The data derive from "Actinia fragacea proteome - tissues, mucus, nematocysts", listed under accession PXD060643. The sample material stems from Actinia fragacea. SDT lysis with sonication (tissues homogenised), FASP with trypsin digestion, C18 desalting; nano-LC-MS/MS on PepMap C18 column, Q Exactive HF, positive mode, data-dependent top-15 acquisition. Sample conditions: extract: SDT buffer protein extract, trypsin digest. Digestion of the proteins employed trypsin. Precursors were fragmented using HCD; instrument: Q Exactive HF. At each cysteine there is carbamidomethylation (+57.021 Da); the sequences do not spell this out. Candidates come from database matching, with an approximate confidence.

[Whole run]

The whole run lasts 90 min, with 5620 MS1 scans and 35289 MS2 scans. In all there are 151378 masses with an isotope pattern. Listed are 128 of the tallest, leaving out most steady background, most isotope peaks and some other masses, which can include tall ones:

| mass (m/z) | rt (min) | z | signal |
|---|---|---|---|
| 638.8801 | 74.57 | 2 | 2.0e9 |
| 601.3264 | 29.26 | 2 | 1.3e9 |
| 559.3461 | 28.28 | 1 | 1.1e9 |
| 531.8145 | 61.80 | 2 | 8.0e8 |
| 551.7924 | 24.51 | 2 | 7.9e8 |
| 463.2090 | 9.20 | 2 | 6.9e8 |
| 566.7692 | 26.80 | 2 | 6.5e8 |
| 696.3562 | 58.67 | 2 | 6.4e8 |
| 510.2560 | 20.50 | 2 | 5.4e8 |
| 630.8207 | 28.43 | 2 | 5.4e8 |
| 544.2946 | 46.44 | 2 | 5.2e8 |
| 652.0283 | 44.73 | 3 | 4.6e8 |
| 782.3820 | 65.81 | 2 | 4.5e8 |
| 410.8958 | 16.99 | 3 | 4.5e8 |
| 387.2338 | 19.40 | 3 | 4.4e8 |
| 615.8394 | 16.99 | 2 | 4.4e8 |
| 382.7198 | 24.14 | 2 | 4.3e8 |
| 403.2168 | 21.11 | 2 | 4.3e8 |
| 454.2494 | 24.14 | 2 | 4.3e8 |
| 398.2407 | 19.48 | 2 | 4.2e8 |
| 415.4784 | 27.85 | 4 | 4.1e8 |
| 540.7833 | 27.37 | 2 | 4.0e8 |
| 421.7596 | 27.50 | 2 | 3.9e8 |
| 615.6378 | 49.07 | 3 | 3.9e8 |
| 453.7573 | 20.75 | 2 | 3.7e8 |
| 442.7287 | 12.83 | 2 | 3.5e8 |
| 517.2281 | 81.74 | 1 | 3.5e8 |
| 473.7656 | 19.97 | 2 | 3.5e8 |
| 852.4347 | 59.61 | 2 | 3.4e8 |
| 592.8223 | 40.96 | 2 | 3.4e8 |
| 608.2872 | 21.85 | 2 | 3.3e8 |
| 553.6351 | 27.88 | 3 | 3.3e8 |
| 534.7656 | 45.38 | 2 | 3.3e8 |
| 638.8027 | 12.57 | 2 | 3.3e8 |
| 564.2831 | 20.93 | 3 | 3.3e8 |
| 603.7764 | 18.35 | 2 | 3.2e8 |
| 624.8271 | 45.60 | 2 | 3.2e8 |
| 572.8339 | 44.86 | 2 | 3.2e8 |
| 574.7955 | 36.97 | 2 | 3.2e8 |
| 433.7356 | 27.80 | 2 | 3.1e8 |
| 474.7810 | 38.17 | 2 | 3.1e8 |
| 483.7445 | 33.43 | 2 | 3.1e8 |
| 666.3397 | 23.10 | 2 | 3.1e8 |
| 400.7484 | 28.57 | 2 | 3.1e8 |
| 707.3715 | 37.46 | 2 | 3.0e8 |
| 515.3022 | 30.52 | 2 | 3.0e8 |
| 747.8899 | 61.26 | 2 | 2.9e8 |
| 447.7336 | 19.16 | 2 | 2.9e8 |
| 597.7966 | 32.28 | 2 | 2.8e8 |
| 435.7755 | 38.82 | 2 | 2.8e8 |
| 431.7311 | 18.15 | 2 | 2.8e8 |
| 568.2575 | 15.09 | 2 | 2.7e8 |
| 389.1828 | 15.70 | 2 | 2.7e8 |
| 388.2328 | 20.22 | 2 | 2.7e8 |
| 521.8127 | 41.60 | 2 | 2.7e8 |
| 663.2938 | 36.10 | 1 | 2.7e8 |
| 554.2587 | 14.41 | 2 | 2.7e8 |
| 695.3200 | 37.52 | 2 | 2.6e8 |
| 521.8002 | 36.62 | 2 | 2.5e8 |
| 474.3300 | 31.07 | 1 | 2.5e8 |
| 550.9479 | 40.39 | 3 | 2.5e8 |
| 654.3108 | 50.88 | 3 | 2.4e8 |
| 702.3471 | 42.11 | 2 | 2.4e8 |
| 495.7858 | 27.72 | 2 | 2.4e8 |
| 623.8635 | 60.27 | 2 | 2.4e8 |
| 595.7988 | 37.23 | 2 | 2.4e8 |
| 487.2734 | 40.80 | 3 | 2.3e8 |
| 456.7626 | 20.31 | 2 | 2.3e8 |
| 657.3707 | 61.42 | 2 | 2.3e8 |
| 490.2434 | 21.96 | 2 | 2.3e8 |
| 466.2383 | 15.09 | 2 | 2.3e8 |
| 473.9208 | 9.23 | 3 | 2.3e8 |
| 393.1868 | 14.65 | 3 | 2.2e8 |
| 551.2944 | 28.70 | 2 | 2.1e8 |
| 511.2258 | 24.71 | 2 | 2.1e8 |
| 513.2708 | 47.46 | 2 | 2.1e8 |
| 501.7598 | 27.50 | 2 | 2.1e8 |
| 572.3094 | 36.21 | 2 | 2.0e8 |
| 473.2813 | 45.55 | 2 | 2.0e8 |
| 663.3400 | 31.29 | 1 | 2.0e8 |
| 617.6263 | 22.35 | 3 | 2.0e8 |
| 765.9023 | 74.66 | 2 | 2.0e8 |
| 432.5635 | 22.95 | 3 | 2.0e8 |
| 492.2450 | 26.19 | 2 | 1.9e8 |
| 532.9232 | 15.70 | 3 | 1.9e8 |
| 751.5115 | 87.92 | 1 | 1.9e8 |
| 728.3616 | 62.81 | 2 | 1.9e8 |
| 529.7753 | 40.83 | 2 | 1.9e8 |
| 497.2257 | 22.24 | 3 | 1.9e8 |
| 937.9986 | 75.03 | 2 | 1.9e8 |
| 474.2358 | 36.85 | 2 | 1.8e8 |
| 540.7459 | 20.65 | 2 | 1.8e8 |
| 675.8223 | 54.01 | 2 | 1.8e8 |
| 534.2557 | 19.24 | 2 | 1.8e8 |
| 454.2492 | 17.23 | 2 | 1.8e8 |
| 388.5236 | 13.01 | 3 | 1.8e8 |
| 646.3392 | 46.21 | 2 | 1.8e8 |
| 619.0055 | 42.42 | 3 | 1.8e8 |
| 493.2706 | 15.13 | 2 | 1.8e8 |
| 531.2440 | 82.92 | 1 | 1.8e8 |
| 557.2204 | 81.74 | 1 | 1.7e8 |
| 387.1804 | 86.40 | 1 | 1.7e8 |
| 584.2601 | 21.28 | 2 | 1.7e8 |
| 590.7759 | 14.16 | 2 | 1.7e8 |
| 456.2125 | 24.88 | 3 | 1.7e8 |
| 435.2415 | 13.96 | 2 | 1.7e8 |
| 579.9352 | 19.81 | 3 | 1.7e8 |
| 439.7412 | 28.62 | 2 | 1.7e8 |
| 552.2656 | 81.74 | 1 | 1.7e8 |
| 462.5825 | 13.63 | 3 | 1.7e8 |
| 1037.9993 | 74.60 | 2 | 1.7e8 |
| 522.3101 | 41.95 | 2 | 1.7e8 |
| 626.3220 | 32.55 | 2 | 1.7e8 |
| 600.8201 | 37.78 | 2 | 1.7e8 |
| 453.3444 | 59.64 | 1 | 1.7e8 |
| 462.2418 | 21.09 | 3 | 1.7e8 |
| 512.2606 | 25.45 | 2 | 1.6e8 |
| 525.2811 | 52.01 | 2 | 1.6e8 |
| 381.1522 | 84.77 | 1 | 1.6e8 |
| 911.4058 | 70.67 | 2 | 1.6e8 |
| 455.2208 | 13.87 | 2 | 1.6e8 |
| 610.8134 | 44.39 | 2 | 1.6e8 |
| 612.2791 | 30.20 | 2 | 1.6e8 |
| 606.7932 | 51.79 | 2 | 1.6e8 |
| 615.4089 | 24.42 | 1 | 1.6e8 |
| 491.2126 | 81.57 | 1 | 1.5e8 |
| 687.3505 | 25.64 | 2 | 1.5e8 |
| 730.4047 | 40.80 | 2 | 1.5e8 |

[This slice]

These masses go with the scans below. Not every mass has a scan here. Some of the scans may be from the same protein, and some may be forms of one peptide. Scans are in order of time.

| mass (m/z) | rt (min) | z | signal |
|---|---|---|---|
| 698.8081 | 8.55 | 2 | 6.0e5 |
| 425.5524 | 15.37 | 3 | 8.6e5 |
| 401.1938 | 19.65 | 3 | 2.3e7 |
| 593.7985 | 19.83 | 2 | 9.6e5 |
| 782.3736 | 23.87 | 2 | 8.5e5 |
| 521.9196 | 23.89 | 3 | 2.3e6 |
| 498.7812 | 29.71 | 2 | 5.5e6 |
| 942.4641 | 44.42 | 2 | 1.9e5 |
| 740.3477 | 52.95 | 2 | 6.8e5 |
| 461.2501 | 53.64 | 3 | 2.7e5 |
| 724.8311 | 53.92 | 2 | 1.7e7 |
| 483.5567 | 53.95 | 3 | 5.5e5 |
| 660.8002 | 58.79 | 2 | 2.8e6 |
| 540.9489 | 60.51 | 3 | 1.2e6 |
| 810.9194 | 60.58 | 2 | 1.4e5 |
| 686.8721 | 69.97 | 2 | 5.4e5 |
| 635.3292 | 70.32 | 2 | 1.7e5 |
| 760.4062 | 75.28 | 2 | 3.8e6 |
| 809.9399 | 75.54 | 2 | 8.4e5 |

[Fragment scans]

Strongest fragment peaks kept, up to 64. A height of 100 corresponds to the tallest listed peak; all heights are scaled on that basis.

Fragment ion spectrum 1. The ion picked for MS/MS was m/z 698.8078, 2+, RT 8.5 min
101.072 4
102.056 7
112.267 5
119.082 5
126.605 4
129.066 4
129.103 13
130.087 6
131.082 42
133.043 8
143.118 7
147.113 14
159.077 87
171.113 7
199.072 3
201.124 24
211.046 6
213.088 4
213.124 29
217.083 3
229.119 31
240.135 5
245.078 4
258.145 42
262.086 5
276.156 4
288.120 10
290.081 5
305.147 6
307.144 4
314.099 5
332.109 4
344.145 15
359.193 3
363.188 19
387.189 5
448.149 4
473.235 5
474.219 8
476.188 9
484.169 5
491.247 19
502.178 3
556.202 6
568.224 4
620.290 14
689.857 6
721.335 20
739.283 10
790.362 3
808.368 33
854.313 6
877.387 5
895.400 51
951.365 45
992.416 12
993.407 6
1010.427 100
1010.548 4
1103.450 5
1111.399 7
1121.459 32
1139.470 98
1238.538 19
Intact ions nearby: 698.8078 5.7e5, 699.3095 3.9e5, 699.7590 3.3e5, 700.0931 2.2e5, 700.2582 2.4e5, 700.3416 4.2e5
Candidates: not identified

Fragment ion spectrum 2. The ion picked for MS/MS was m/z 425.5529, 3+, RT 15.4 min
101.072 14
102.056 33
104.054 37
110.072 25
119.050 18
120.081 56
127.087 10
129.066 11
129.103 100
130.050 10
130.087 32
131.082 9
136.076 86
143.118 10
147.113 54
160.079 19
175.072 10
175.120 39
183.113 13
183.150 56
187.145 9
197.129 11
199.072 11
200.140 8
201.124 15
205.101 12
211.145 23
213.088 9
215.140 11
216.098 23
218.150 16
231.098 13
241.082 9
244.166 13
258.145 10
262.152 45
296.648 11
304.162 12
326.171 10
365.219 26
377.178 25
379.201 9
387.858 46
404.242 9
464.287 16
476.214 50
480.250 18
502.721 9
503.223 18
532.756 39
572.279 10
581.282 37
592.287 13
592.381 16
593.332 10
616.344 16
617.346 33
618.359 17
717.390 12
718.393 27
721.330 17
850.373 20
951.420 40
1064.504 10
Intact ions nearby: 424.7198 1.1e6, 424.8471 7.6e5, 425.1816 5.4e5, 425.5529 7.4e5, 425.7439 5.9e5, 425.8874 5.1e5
Candidates:
1. IPLTEECKER, probability 99%
From: NudC domain-containing protein 1 (LOC116296445, A0A6P8I5Q9, Actinia tenebrosa)
Labelled peaks: [(102.056, "imm(E)"), (175.120, "y1"), (183.150, "a2"), (211.145, "b2"), (296.648, "y4++"), (304.162, "y2"), (387.858, "y9+++"), (476.214, "y7++"), (532.756, "y8++"), (572.279, "y9-H2O++"), (581.282, "y9++"), (592.287, "y4"), (721.330, "y5"), (850.373, "y6"), (951.420, "y7"), (1064.504, "y8")]

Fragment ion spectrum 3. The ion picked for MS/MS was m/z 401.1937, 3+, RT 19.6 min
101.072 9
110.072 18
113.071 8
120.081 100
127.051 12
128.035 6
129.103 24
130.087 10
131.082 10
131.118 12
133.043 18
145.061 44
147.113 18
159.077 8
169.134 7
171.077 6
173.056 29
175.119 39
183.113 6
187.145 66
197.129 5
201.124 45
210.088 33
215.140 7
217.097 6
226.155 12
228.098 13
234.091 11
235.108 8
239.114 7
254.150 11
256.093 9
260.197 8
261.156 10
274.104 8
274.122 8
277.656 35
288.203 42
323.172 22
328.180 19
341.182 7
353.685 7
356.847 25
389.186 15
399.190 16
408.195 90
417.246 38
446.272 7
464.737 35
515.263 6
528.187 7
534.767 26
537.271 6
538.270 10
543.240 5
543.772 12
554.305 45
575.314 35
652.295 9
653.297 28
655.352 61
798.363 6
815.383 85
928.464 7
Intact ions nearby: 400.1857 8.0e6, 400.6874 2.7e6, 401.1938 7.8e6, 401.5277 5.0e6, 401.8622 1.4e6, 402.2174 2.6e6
Candidates: no reliable match

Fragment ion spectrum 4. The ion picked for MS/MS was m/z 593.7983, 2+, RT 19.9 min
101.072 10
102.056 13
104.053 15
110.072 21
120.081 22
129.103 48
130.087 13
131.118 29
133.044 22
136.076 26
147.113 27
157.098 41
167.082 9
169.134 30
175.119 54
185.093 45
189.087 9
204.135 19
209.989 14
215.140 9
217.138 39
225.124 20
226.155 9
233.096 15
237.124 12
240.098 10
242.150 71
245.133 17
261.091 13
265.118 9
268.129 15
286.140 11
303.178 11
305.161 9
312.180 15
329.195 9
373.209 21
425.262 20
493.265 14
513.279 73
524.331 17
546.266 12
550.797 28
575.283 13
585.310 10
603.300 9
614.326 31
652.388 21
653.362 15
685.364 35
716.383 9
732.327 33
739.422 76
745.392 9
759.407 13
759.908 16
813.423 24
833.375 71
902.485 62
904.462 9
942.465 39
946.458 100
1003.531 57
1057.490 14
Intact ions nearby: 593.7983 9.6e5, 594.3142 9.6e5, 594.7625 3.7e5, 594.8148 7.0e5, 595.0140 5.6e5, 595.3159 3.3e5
Candidates:
1. LMEQATPSPGR, probability 99%
From: SH3 domain-containing kinase-binding protein 1-like (LOC116303942, A0A6P8IQS6, Actinia tenebrosa)
Labelled peaks: [(101.072, "imm(Q)"), (102.056, "imm(E)"), (104.053, "imm(M)"), (175.119, "y1"), (217.138, "a2"), (245.133, "b2"), (268.129, "internal TPS-H2O"), (286.140, "internal TPS"), (329.195, "y3"), (513.279, "y5"), (614.326, "y6"), (685.364, "y7"), (813.423, "y8"), (942.465, "y9")]

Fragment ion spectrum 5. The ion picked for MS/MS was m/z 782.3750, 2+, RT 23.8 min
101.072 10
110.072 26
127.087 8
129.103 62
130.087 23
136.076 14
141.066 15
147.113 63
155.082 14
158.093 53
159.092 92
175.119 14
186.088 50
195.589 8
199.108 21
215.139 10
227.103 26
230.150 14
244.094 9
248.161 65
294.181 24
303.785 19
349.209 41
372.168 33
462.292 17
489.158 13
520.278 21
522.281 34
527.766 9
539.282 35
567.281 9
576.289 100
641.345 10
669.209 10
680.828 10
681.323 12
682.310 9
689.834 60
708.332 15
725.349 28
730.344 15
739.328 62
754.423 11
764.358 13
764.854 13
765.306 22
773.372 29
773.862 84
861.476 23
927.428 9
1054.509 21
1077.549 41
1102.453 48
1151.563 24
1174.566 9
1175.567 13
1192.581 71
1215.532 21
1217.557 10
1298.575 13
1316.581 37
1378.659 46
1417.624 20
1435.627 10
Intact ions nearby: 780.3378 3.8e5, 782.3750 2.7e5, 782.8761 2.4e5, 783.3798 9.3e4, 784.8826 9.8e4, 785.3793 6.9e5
Candidates:
1. NAWDSEGRGEITTK, probability 99%
From: Calmodulin-like protein 12 (LOC116305655, A0A6P8IVY0, Actinia tenebrosa)
Labelled peaks: [(129.103, "y1-H2O"), (130.087, "y1-NH3"), (147.113, "y1"), (158.093, "a2"), (159.092, "imm(W)"), (186.088, "b2"), (215.139, "internal IT"), (230.150, "y2-H2O"), (248.161, "y2"), (349.209, "y3"), (372.168, "b3"), (462.292, "y4"), (539.282, "y10++"), (680.828, "y12-H2O++"), (681.323, "y12-NH3++"), (689.834, "y12++"), (725.349, "y13++"), (773.372, "p-H2O++"), (773.862, "p-NH3++"), (861.476, "y8"), (1077.549, "y10"), (1102.453, "b10"), (1174.566, "y11-H2O"), (1175.567, "y11-NH3"), (1192.581, "y11"), (1215.532, "b11"), (1298.575, "b12-H2O"), (1316.581, "b12"), (1378.659, "y12"), (1417.624, "b13")]

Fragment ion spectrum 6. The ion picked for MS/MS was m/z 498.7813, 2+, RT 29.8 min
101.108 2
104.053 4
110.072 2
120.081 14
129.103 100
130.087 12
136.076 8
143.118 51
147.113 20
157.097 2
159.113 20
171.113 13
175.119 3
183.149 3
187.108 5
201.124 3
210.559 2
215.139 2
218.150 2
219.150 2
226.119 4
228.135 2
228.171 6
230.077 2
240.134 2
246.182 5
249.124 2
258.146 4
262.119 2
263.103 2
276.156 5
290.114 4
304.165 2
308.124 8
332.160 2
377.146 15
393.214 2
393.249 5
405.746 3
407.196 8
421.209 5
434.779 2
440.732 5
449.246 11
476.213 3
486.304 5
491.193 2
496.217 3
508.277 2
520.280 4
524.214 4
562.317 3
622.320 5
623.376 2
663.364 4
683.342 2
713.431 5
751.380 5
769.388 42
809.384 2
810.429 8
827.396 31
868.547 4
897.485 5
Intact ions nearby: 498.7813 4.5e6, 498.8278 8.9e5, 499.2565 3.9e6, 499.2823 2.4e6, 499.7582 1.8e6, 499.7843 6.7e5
Candidates:
1. VKFNDFVK, probability 99%
From: Calmodulin-like protein 12 (LOC116305655, A0A6P8IVY0, Actinia tenebrosa)
Labelled peaks: [(101.108, "imm(K)"), (120.081, "imm(F)"), (129.103, "y1-H2O"), (130.087, "y1-NH3"), (147.113, "y1"), (228.171, "b2"), (246.182, "y2"), (377.146, "internal FND"), (393.249, "y3"), (440.732, "y7-NH3++"), (449.246, "y7++"), (476.213, "internal NDFV"), (508.277, "y4"), (524.214, "internal FNDF"), (622.320, "y5"), (751.380, "b6"), (769.388, "y6"), (897.485, "y7")]
Apparently also in the isolation window: AVGSYLMEK (2+), giving b2 171.113, b3 228.135, y2 276.156, y3 407.196, y4 520.280, y5 683.342, y7 827.396

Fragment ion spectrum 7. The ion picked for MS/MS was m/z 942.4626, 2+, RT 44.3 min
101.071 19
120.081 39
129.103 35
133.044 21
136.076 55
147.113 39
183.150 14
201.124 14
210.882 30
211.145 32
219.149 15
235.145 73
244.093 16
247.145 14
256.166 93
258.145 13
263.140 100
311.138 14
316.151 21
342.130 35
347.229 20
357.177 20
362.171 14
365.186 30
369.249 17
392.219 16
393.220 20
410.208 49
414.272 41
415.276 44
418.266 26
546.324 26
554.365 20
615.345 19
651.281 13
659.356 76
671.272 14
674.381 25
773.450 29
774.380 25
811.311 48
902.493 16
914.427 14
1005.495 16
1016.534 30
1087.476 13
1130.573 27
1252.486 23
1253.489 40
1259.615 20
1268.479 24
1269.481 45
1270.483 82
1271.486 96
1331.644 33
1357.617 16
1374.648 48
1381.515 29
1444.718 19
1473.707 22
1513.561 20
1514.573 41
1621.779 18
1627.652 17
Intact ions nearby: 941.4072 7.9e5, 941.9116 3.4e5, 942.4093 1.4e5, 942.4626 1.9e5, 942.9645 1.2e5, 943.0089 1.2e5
Candidates:
1. VYFVDENNEVQQATVK via the M+1 peak, probability 99%
From: NudC domain-containing protein 1 (LOC116296445, A0A6P8I5Q9, Actinia tenebrosa)
Labelled peaks: [(101.071, "imm(Q)"), (120.081, "imm(F)"), (129.103, "y1-H2O"), (136.076, "imm(Y)"), (147.113, "y1"), (235.145, "a2"), (263.140, "b2"), (347.229, "y3"), (357.177, "internal EVQ"), (362.171, "internal FVD"), (410.208, "b3"), (418.266, "y4"), (546.324, "y5"), (674.381, "y6"), (773.450, "y7"), (902.493, "y8"), (1016.534, "y9"), (1130.573, "y10"), (1259.615, "y11"), (1357.617, "y12-NH3"), (1374.648, "y12"), (1473.707, "y13")]

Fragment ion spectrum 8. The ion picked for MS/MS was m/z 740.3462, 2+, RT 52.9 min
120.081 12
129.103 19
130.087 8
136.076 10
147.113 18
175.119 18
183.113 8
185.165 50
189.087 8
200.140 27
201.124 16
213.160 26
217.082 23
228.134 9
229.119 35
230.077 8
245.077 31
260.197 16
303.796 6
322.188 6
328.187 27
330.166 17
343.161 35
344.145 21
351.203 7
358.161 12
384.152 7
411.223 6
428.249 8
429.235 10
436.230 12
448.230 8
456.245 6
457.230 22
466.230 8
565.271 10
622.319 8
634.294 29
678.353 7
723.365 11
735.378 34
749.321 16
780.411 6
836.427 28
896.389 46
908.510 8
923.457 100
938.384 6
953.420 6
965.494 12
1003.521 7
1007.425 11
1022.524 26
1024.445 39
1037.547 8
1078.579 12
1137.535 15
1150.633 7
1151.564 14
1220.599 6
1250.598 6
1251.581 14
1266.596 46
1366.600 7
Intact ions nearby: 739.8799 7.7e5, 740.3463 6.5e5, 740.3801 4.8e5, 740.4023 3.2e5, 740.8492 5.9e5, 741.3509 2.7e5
Candidates:
1. LDNLQFDGEWSR, probability 99%
From: VWFA domain-containing protein (LOC116307829, A0A6P8J883, Actinia tenebrosa)
Labelled peaks: [(120.081, "imm(F)"), (175.119, "y1"), (201.124, "a2"), (229.119, "b2"), (343.161, "b3"), (428.249, "a4"), (448.230, "y3"), (456.245, "b4"), (634.294, "y5"), (749.321, "y6"), (896.389, "y7"), (1007.425, "y8-NH3"), (1024.445, "y8"), (1137.535, "y9"), (1251.581, "y10"), (1366.600, "y11")]

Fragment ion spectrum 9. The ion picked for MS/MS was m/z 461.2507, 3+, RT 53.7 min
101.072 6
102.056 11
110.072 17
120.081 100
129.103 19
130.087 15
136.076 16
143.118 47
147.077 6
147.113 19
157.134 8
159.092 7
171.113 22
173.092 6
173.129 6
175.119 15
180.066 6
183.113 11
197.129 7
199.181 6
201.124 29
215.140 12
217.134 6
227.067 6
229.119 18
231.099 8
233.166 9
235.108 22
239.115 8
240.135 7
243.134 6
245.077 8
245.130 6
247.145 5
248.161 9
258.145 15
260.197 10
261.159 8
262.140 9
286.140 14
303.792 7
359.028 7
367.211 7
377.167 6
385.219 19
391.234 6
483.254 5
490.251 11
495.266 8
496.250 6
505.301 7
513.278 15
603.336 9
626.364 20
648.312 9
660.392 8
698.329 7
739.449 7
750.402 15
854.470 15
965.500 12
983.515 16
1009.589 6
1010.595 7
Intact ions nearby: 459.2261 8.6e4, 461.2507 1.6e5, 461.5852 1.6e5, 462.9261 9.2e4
Candidates:
1. IDGLEDLLQHTK, probability 99%
From: Neuronal calcium sensor 1-like isoform X1 (LOC116296820, A0A6P8HZR1, Actinia tenebrosa)
Labelled peaks: [(101.072, "imm(Q)"), (102.056, "imm(E)"), (110.072, "imm(H)"), (129.103, "y1-H2O"), (130.087, "y1-NH3"), (147.113, "y1"), (201.124, "a2"), (229.119, "b2"), (248.161, "y2"), (258.145, "a3"), (286.140, "b3"), (367.211, "y3-H2O"), (385.219, "y3"), (483.254, "y8-H2O++"), (495.266, "y4-H2O"), (496.250, "y4-NH3"), (513.278, "y4"), (626.364, "y5"), (739.449, "y6"), (854.470, "y7"), (965.500, "y8-H2O"), (983.515, "y8")]

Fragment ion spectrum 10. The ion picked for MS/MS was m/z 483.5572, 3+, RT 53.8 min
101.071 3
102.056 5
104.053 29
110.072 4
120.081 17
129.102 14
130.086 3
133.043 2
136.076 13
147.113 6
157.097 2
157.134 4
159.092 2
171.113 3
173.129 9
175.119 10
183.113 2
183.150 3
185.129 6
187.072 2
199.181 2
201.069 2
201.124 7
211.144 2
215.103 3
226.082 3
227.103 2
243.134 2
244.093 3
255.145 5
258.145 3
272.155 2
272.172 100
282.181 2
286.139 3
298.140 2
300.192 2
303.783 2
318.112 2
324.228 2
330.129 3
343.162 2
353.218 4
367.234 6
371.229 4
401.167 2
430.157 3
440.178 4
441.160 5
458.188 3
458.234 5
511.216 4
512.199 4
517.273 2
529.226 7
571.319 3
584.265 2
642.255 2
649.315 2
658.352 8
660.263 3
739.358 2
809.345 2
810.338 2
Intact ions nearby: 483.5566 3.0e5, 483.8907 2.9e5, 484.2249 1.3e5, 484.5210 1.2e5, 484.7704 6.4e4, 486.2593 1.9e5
Candidates:
1. QDVDAMMSLADPR, probability 99%
From: Calmodulin-like protein 12 (LOC116305655, A0A6P8IVY0, Actinia tenebrosa)
Labelled peaks: [(101.071, "a1"), (104.053, "imm(M)"), (157.134, "internal LA-CO"), (173.129, "internal SL-CO"), (175.119, "y1"), (183.113, "internal SL-H2O"), (185.129, "internal LA"), (187.072, "internal DA"), (201.124, "internal SL"), (215.103, "internal DV"), (226.082, "b2-H2O"), (244.093, "b2"), (255.145, "y2-NH3"), (272.172, "y2"), (286.139, "internal VDA"), (318.112, "internal DAM"), (330.129, "internal DVD"), (343.162, "b3"), (401.167, "internal DVDA"), (440.178, "b4-H2O"), (441.160, "b4-NH3"), (458.188, "b4"), (458.234, "y4"), (511.216, "b5-H2O"), (512.199, "b5-NH3"), (529.226, "b5"), (571.319, "y5"), (642.255, "b6-H2O"), (658.352, "y6"), (660.263, "b6")]

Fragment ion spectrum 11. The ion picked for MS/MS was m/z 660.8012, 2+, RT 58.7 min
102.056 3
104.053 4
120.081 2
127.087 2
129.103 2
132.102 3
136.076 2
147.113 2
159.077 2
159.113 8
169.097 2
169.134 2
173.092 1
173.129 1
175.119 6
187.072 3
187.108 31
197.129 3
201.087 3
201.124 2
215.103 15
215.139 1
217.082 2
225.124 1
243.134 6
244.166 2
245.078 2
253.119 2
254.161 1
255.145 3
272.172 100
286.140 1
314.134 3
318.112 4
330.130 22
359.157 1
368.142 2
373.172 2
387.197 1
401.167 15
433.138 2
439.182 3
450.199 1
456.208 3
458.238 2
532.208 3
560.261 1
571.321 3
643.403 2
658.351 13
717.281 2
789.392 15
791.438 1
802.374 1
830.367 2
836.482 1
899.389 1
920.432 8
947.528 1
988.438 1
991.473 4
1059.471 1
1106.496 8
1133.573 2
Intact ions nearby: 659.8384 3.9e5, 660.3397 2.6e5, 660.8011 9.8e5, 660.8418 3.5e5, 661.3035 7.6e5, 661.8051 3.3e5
Compared with scan 10, the neutral mass is about 128.06 Da lighter. Shared peaks include scan 10's y1, y2, y4, y5 and y6. Shifted by that mass: that scan's b3 to 215.103 (b2 here), b4 to 330.130 (b3 here), b5 to 401.167 (b4 here), b6 to 532.208 (b5 here).
Candidates:
1. DVDAMMSLADPR, probability 99%
From: Calmodulin-like protein 12 (LOC116305655, A0A6P8IVY0, Actinia tenebrosa)
Labelled peaks: [(104.053, "imm(M)"), (159.077, "internal DA-CO"), (173.129, "internal SL-CO"), (175.119, "y1"), (187.072, "internal DA"), (187.108, "a2"), (201.124, "internal SL"), (215.103, "b2"), (254.161, "y2-H2O"), (255.145, "y2-NH3"), (272.172, "y2"), (286.140, "internal VDA"), (318.112, "internal DAM"), (330.130, "b3"), (373.172, "a4"), (387.197, "y3"), (401.167, "b4"), (458.238, "y4"), (532.208, "b5"), (571.321, "y5"), (658.351, "y6"), (789.392, "y7"), (920.432, "y8"), (991.473, "y9"), (1106.496, "y10")]

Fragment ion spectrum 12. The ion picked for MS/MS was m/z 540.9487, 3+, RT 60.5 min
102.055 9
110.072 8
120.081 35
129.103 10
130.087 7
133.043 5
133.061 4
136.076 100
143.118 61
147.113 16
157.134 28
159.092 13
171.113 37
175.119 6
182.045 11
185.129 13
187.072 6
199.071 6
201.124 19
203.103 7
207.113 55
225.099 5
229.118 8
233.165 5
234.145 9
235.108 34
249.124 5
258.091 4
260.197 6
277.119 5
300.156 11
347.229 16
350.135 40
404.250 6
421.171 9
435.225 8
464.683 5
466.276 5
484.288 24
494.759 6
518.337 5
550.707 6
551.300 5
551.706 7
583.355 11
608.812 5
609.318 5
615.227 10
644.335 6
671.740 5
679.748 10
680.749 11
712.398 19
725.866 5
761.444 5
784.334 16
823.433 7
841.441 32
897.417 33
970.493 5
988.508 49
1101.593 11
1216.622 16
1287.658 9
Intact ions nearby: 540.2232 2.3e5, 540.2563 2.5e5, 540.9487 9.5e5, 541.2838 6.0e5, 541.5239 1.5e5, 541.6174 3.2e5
Candidates:
1. VAYADLFEEVHSLK, probability 99%
From: Coronin (LOC116288168, A0A6P8H302, Actinia tenebrosa)
Labelled peaks: [(102.055, "imm(E)"), (110.072, "imm(H)"), (120.081, "imm(F)"), (129.103, "y1-H2O"), (130.087, "y1-NH3"), (136.076, "imm(Y)"), (143.118, "a2"), (147.113, "y1"), (171.113, "b2"), (187.072, "internal AD"), (201.124, "internal SL"), (207.113, "internal AY-CO"), (225.099, "internal HS"), (229.118, "internal DL"), (235.108, "internal AY"), (249.124, "internal FE-CO"), (260.197, "y2"), (277.119, "internal FE"), (300.156, "internal ADL"), (347.229, "y3"), (350.135, "internal YAD"), (421.171, "internal AYAD"), (466.276, "y4-H2O"), (484.288, "y4"), (494.759, "y8++"), (551.300, "y9++"), (583.355, "y5"), (608.812, "y10++"), (609.318, "y10++ 13C"), (644.335, "y11++"), (712.398, "y6"), (725.866, "y12++"), (823.433, "y7-H2O"), (841.441, "y7"), (970.493, "y8-H2O"), (988.508, "y8"), (1101.593, "y9"), (1216.622, "y10"), (1287.658, "y11")]

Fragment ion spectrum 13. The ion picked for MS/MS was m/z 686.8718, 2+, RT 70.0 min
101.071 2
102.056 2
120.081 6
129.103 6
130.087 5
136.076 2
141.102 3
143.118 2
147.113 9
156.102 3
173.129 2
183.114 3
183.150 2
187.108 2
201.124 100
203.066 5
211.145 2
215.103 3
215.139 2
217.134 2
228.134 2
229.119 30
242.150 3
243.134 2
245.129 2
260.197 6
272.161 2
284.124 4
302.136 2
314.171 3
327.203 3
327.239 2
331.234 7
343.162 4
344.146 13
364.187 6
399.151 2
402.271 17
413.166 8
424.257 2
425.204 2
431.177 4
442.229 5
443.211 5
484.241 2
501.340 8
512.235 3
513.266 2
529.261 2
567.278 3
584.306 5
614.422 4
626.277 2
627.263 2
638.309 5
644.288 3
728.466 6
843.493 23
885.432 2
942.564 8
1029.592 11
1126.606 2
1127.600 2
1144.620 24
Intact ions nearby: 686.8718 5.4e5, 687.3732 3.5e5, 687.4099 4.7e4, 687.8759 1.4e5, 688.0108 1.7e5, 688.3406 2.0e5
Candidates:
1. DIDSVDNLVAAIK, probability 99%
From: VWFA domain-containing protein (LOC116307829, A0A6P8J883, Actinia tenebrosa)
Labelled peaks: [(129.103, "y1-H2O"), (130.087, "y1-NH3"), (147.113, "y1"), (187.108, "internal SV"), (201.124, "a2"), (203.066, "internal DS"), (215.103, "internal VD"), (228.134, "internal NL"), (229.119, "b2"), (242.150, "internal VAA"), (260.197, "y2"), (284.124, "internal DSV-H2O"), (302.136, "internal DSV"), (327.203, "internal NLV"), (331.234, "y3"), (343.162, "internal DNL"), (344.146, "b3"), (402.271, "y4"), (413.166, "b4-H2O"), (431.177, "b4"), (442.229, "internal VDNL"), (501.340, "y5"), (512.235, "b5-H2O"), (614.422, "y6"), (627.263, "b6-H2O"), (728.466, "y7"), (843.493, "y8"), (942.564, "y9"), (1029.592, "y10"), (1126.606, "y11-H2O"), (1127.600, "y11-NH3"), (1144.620, "y11")]

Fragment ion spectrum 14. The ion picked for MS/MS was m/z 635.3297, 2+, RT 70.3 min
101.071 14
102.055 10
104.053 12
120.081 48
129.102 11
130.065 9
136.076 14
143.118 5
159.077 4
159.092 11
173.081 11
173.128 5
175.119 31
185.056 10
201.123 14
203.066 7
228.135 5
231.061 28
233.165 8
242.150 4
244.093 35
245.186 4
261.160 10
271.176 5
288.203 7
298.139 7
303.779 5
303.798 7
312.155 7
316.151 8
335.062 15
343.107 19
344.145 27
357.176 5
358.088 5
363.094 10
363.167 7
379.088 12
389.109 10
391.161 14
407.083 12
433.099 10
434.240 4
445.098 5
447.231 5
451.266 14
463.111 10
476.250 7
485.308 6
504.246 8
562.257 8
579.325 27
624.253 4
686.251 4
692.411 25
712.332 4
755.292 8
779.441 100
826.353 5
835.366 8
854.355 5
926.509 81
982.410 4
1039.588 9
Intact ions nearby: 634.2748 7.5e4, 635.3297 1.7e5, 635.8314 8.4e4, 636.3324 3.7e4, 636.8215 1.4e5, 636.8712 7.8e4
Candidates:
1. DDLFSLQYIR, probability 99%
From: NudC domain-containing protein 1 (LOC116296445, A0A6P8I5Q9, Actinia tenebrosa)
Labelled peaks: [(101.071, "imm(Q)"), (120.081, "imm(F)"), (136.076, "imm(Y)"), (173.128, "internal SL-CO"), (175.119, "y1"), (201.123, "internal SL"), (203.066, "a2"), (231.061, "b2"), (233.165, "internal LF-CO"), (242.150, "internal LQ"), (261.160, "internal LF"), (271.176, "y2-NH3"), (288.203, "y2"), (316.151, "a3"), (344.145, "b3"), (434.240, "y3-NH3"), (451.266, "y3"), (476.250, "internal FSLQ"), (579.325, "y4"), (692.411, "y5"), (779.441, "y6"), (926.509, "y7"), (1039.588, "y8")]

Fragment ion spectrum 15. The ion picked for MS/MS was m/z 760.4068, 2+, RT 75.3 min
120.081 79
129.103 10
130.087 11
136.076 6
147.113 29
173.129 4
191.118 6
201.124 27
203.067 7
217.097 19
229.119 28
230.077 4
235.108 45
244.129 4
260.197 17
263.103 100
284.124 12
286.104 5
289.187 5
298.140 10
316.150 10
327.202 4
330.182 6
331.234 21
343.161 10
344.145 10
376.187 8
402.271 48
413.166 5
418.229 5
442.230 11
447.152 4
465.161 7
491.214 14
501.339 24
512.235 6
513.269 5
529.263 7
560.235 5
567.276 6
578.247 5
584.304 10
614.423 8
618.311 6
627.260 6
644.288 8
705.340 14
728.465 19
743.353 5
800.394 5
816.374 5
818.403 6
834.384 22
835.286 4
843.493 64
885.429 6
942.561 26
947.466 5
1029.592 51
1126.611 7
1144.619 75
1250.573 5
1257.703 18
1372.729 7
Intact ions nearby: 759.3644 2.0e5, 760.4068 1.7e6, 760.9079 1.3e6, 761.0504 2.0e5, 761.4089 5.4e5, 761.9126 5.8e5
Relative to scan 13, the neutral mass is about 147.07 Da heavier. Shared peaks include that scan's y4, y5, y6, y7, y8, y9, y10 and y11. Shifted by that mass: scan 13's b2 to 376.187 (b3 here), b3 to 491.214 (b4 here), b4 to 578.247 (b5 here).
Candidates:
1. FDIDSVDNLVAAIK, probability 99%
From: VWFA domain-containing protein (LOC116307829, A0A6P8J883, Actinia tenebrosa)
Labelled peaks: [(120.081, "imm(F)"), (129.103, "y1-H2O"), (130.087, "y1-NH3"), (147.113, "y1"), (201.124, "internal DI-CO"), (203.067, "internal DS"), (229.119, "internal DI"), (230.077, "internal DN"), (235.108, "a2"), (260.197, "y2"), (263.103, "b2"), (298.140, "internal IDS-H2O"), (316.150, "internal IDS"), (327.202, "internal NLV"), (331.234, "y3"), (343.161, "internal DNL"), (344.145, "internal DID"), (376.187, "b3"), (402.271, "y4"), (442.230, "internal VDNL"), (491.214, "b4"), (501.339, "y5"), (560.235, "b5-H2O"), (578.247, "b5"), (614.423, "y6"), (728.465, "y7"), (843.493, "y8"), (942.561, "y9"), (1029.592, "y10"), (1126.611, "y11-H2O"), (1144.619, "y11"), (1257.703, "y12"), (1372.729, "y13")]

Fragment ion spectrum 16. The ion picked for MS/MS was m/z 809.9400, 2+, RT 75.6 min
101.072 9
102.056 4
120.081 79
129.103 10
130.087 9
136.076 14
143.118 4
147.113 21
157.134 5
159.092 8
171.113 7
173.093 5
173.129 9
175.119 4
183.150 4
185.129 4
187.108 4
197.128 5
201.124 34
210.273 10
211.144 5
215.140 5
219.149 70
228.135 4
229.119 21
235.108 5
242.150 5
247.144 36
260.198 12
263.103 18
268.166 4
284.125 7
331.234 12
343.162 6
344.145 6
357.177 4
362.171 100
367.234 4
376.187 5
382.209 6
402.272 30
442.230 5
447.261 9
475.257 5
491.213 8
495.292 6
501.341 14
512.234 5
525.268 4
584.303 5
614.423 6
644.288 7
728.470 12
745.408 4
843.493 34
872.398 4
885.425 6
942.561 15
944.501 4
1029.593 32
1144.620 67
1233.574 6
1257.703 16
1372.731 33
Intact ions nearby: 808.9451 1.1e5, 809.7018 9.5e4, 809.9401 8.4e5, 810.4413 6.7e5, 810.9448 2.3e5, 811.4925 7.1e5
Relative to scan 15, this peptide measures about 99.07 Da heavier. The peaks in common include scan 15's y6, y7, y8, y9, y10, y11, y12 and y13. Shifted by that mass: scan 15's b2 to 362.171 (b3 here), b3 to 475.257 (b4 here).
Candidates:
1. VFDIDSVDNLVAAIK, probability 99%
From: VWFA domain-containing protein (LOC116307829, A0A6P8J883, Actinia tenebrosa)
Labelled peaks: [(120.081, "imm(F)"), (129.103, "y1-H2O"), (130.087, "y1-NH3"), (143.118, "internal VA-CO"), (147.113, "y1"), (157.134, "internal AI-CO"), (171.113, "internal VA"), (185.129, "internal AI"), (187.108, "internal SV"), (201.124, "internal DI-CO"), (219.149, "a2"), (228.135, "internal NL"), (229.119, "internal DI"), (235.108, "internal FD-CO"), (242.150, "internal VAA"), (247.144, "b2"), (260.198, "y2"), (263.103, "internal FD"), (331.234, "y3"), (343.162, "internal DNL"), (344.145, "internal DID"), (362.171, "b3"), (376.187, "internal FDI"), (402.272, "y4"), (442.230, "internal VDNL"), (447.261, "a4"), (475.257, "b4"), (491.213, "internal FDID"), (501.341, "y5"), (614.423, "y6"), (728.470, "y7"), (843.493, "y8"), (942.561, "y9"), (1029.593, "y10"), (1144.620, "y11"), (1257.703, "y12"), (1372.731, "y13")]

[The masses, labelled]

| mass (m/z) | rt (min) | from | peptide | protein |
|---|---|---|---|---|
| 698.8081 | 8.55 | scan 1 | unlabelled | - |
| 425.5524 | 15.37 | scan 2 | IPLTEECKER | NudC domain-containing protein 1 (A0A6P8I5Q9) |
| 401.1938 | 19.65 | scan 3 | unlabelled | - |
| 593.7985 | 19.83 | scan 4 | LMEQATPSPGR | SH3 domain-containing kinase-binding protein 1-like (A0A6P8IQS6) |
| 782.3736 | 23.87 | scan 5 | NAWDSEGRGEITTK | Calmodulin-like protein 12 (A0A6P8IVY0) |
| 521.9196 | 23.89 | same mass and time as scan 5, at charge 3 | NAWDSEGRGEITTK | Calmodulin-like protein 12 (A0A6P8IVY0) |
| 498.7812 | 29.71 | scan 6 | VKFNDFVK | Calmodulin-like protein 12 (A0A6P8IVY0) |
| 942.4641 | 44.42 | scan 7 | VYFVDENNEVQQATVK via the M+1 peak | NudC domain-containing protein 1 (A0A6P8I5Q9) |
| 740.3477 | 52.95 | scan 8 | LDNLQFDGEWSR | VWFA domain-containing protein (A0A6P8J883) |
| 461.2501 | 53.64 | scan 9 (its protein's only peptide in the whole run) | IDGLEDLLQHTK | Neuronal calcium sensor 1-like isoform X1 (A0A6P8HZR1) (rests on one peptide) |
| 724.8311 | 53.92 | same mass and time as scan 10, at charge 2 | QDVDAMMSLADPR | Calmodulin-like protein 12 (A0A6P8IVY0) |
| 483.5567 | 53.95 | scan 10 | QDVDAMMSLADPR | Calmodulin-like protein 12 (A0A6P8IVY0) |
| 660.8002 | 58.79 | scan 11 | DVDAMMSLADPR | Calmodulin-like protein 12 (A0A6P8IVY0) |
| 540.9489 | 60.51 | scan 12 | VAYADLFEEVHSLK | Coronin (A0A6P8H302) |
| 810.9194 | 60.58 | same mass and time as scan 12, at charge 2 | VAYADLFEEVHSLK | Coronin (A0A6P8H302) |
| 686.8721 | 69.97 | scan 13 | DIDSVDNLVAAIK | VWFA domain-containing protein (A0A6P8J883) |
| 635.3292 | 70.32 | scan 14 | DDLFSLQYIR | NudC domain-containing protein 1 (A0A6P8I5Q9) |
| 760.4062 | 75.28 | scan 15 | FDIDSVDNLVAAIK | VWFA domain-containing protein (A0A6P8J883) |
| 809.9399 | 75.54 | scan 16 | VFDIDSVDNLVAAIK | VWFA domain-containing protein (A0A6P8J883) |

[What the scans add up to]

- Scans 2, 7 and 14: 3 peptides of NudC domain-containing protein 1 (LOC116296445, A0A6P8I5Q9, Actinia tenebrosa). These scans cover residues 45-54, 76-91 and 104-113 of its 593 residues.
- Scans 5, 6, 10 and 11: 4 peptides of Calmodulin-like protein 12 (LOC116305655, A0A6P8IVY0, Actinia tenebrosa). These scans cover residues 271-284, 300-312 and 317-324 of its 327 residues.
- Scans 8, 13, 15 and 16: 4 peptides of VWFA domain-containing protein (LOC116307829, A0A6P8J883, Actinia tenebrosa). These scans cover residues 173-184 and 273-287 of its 491 residues.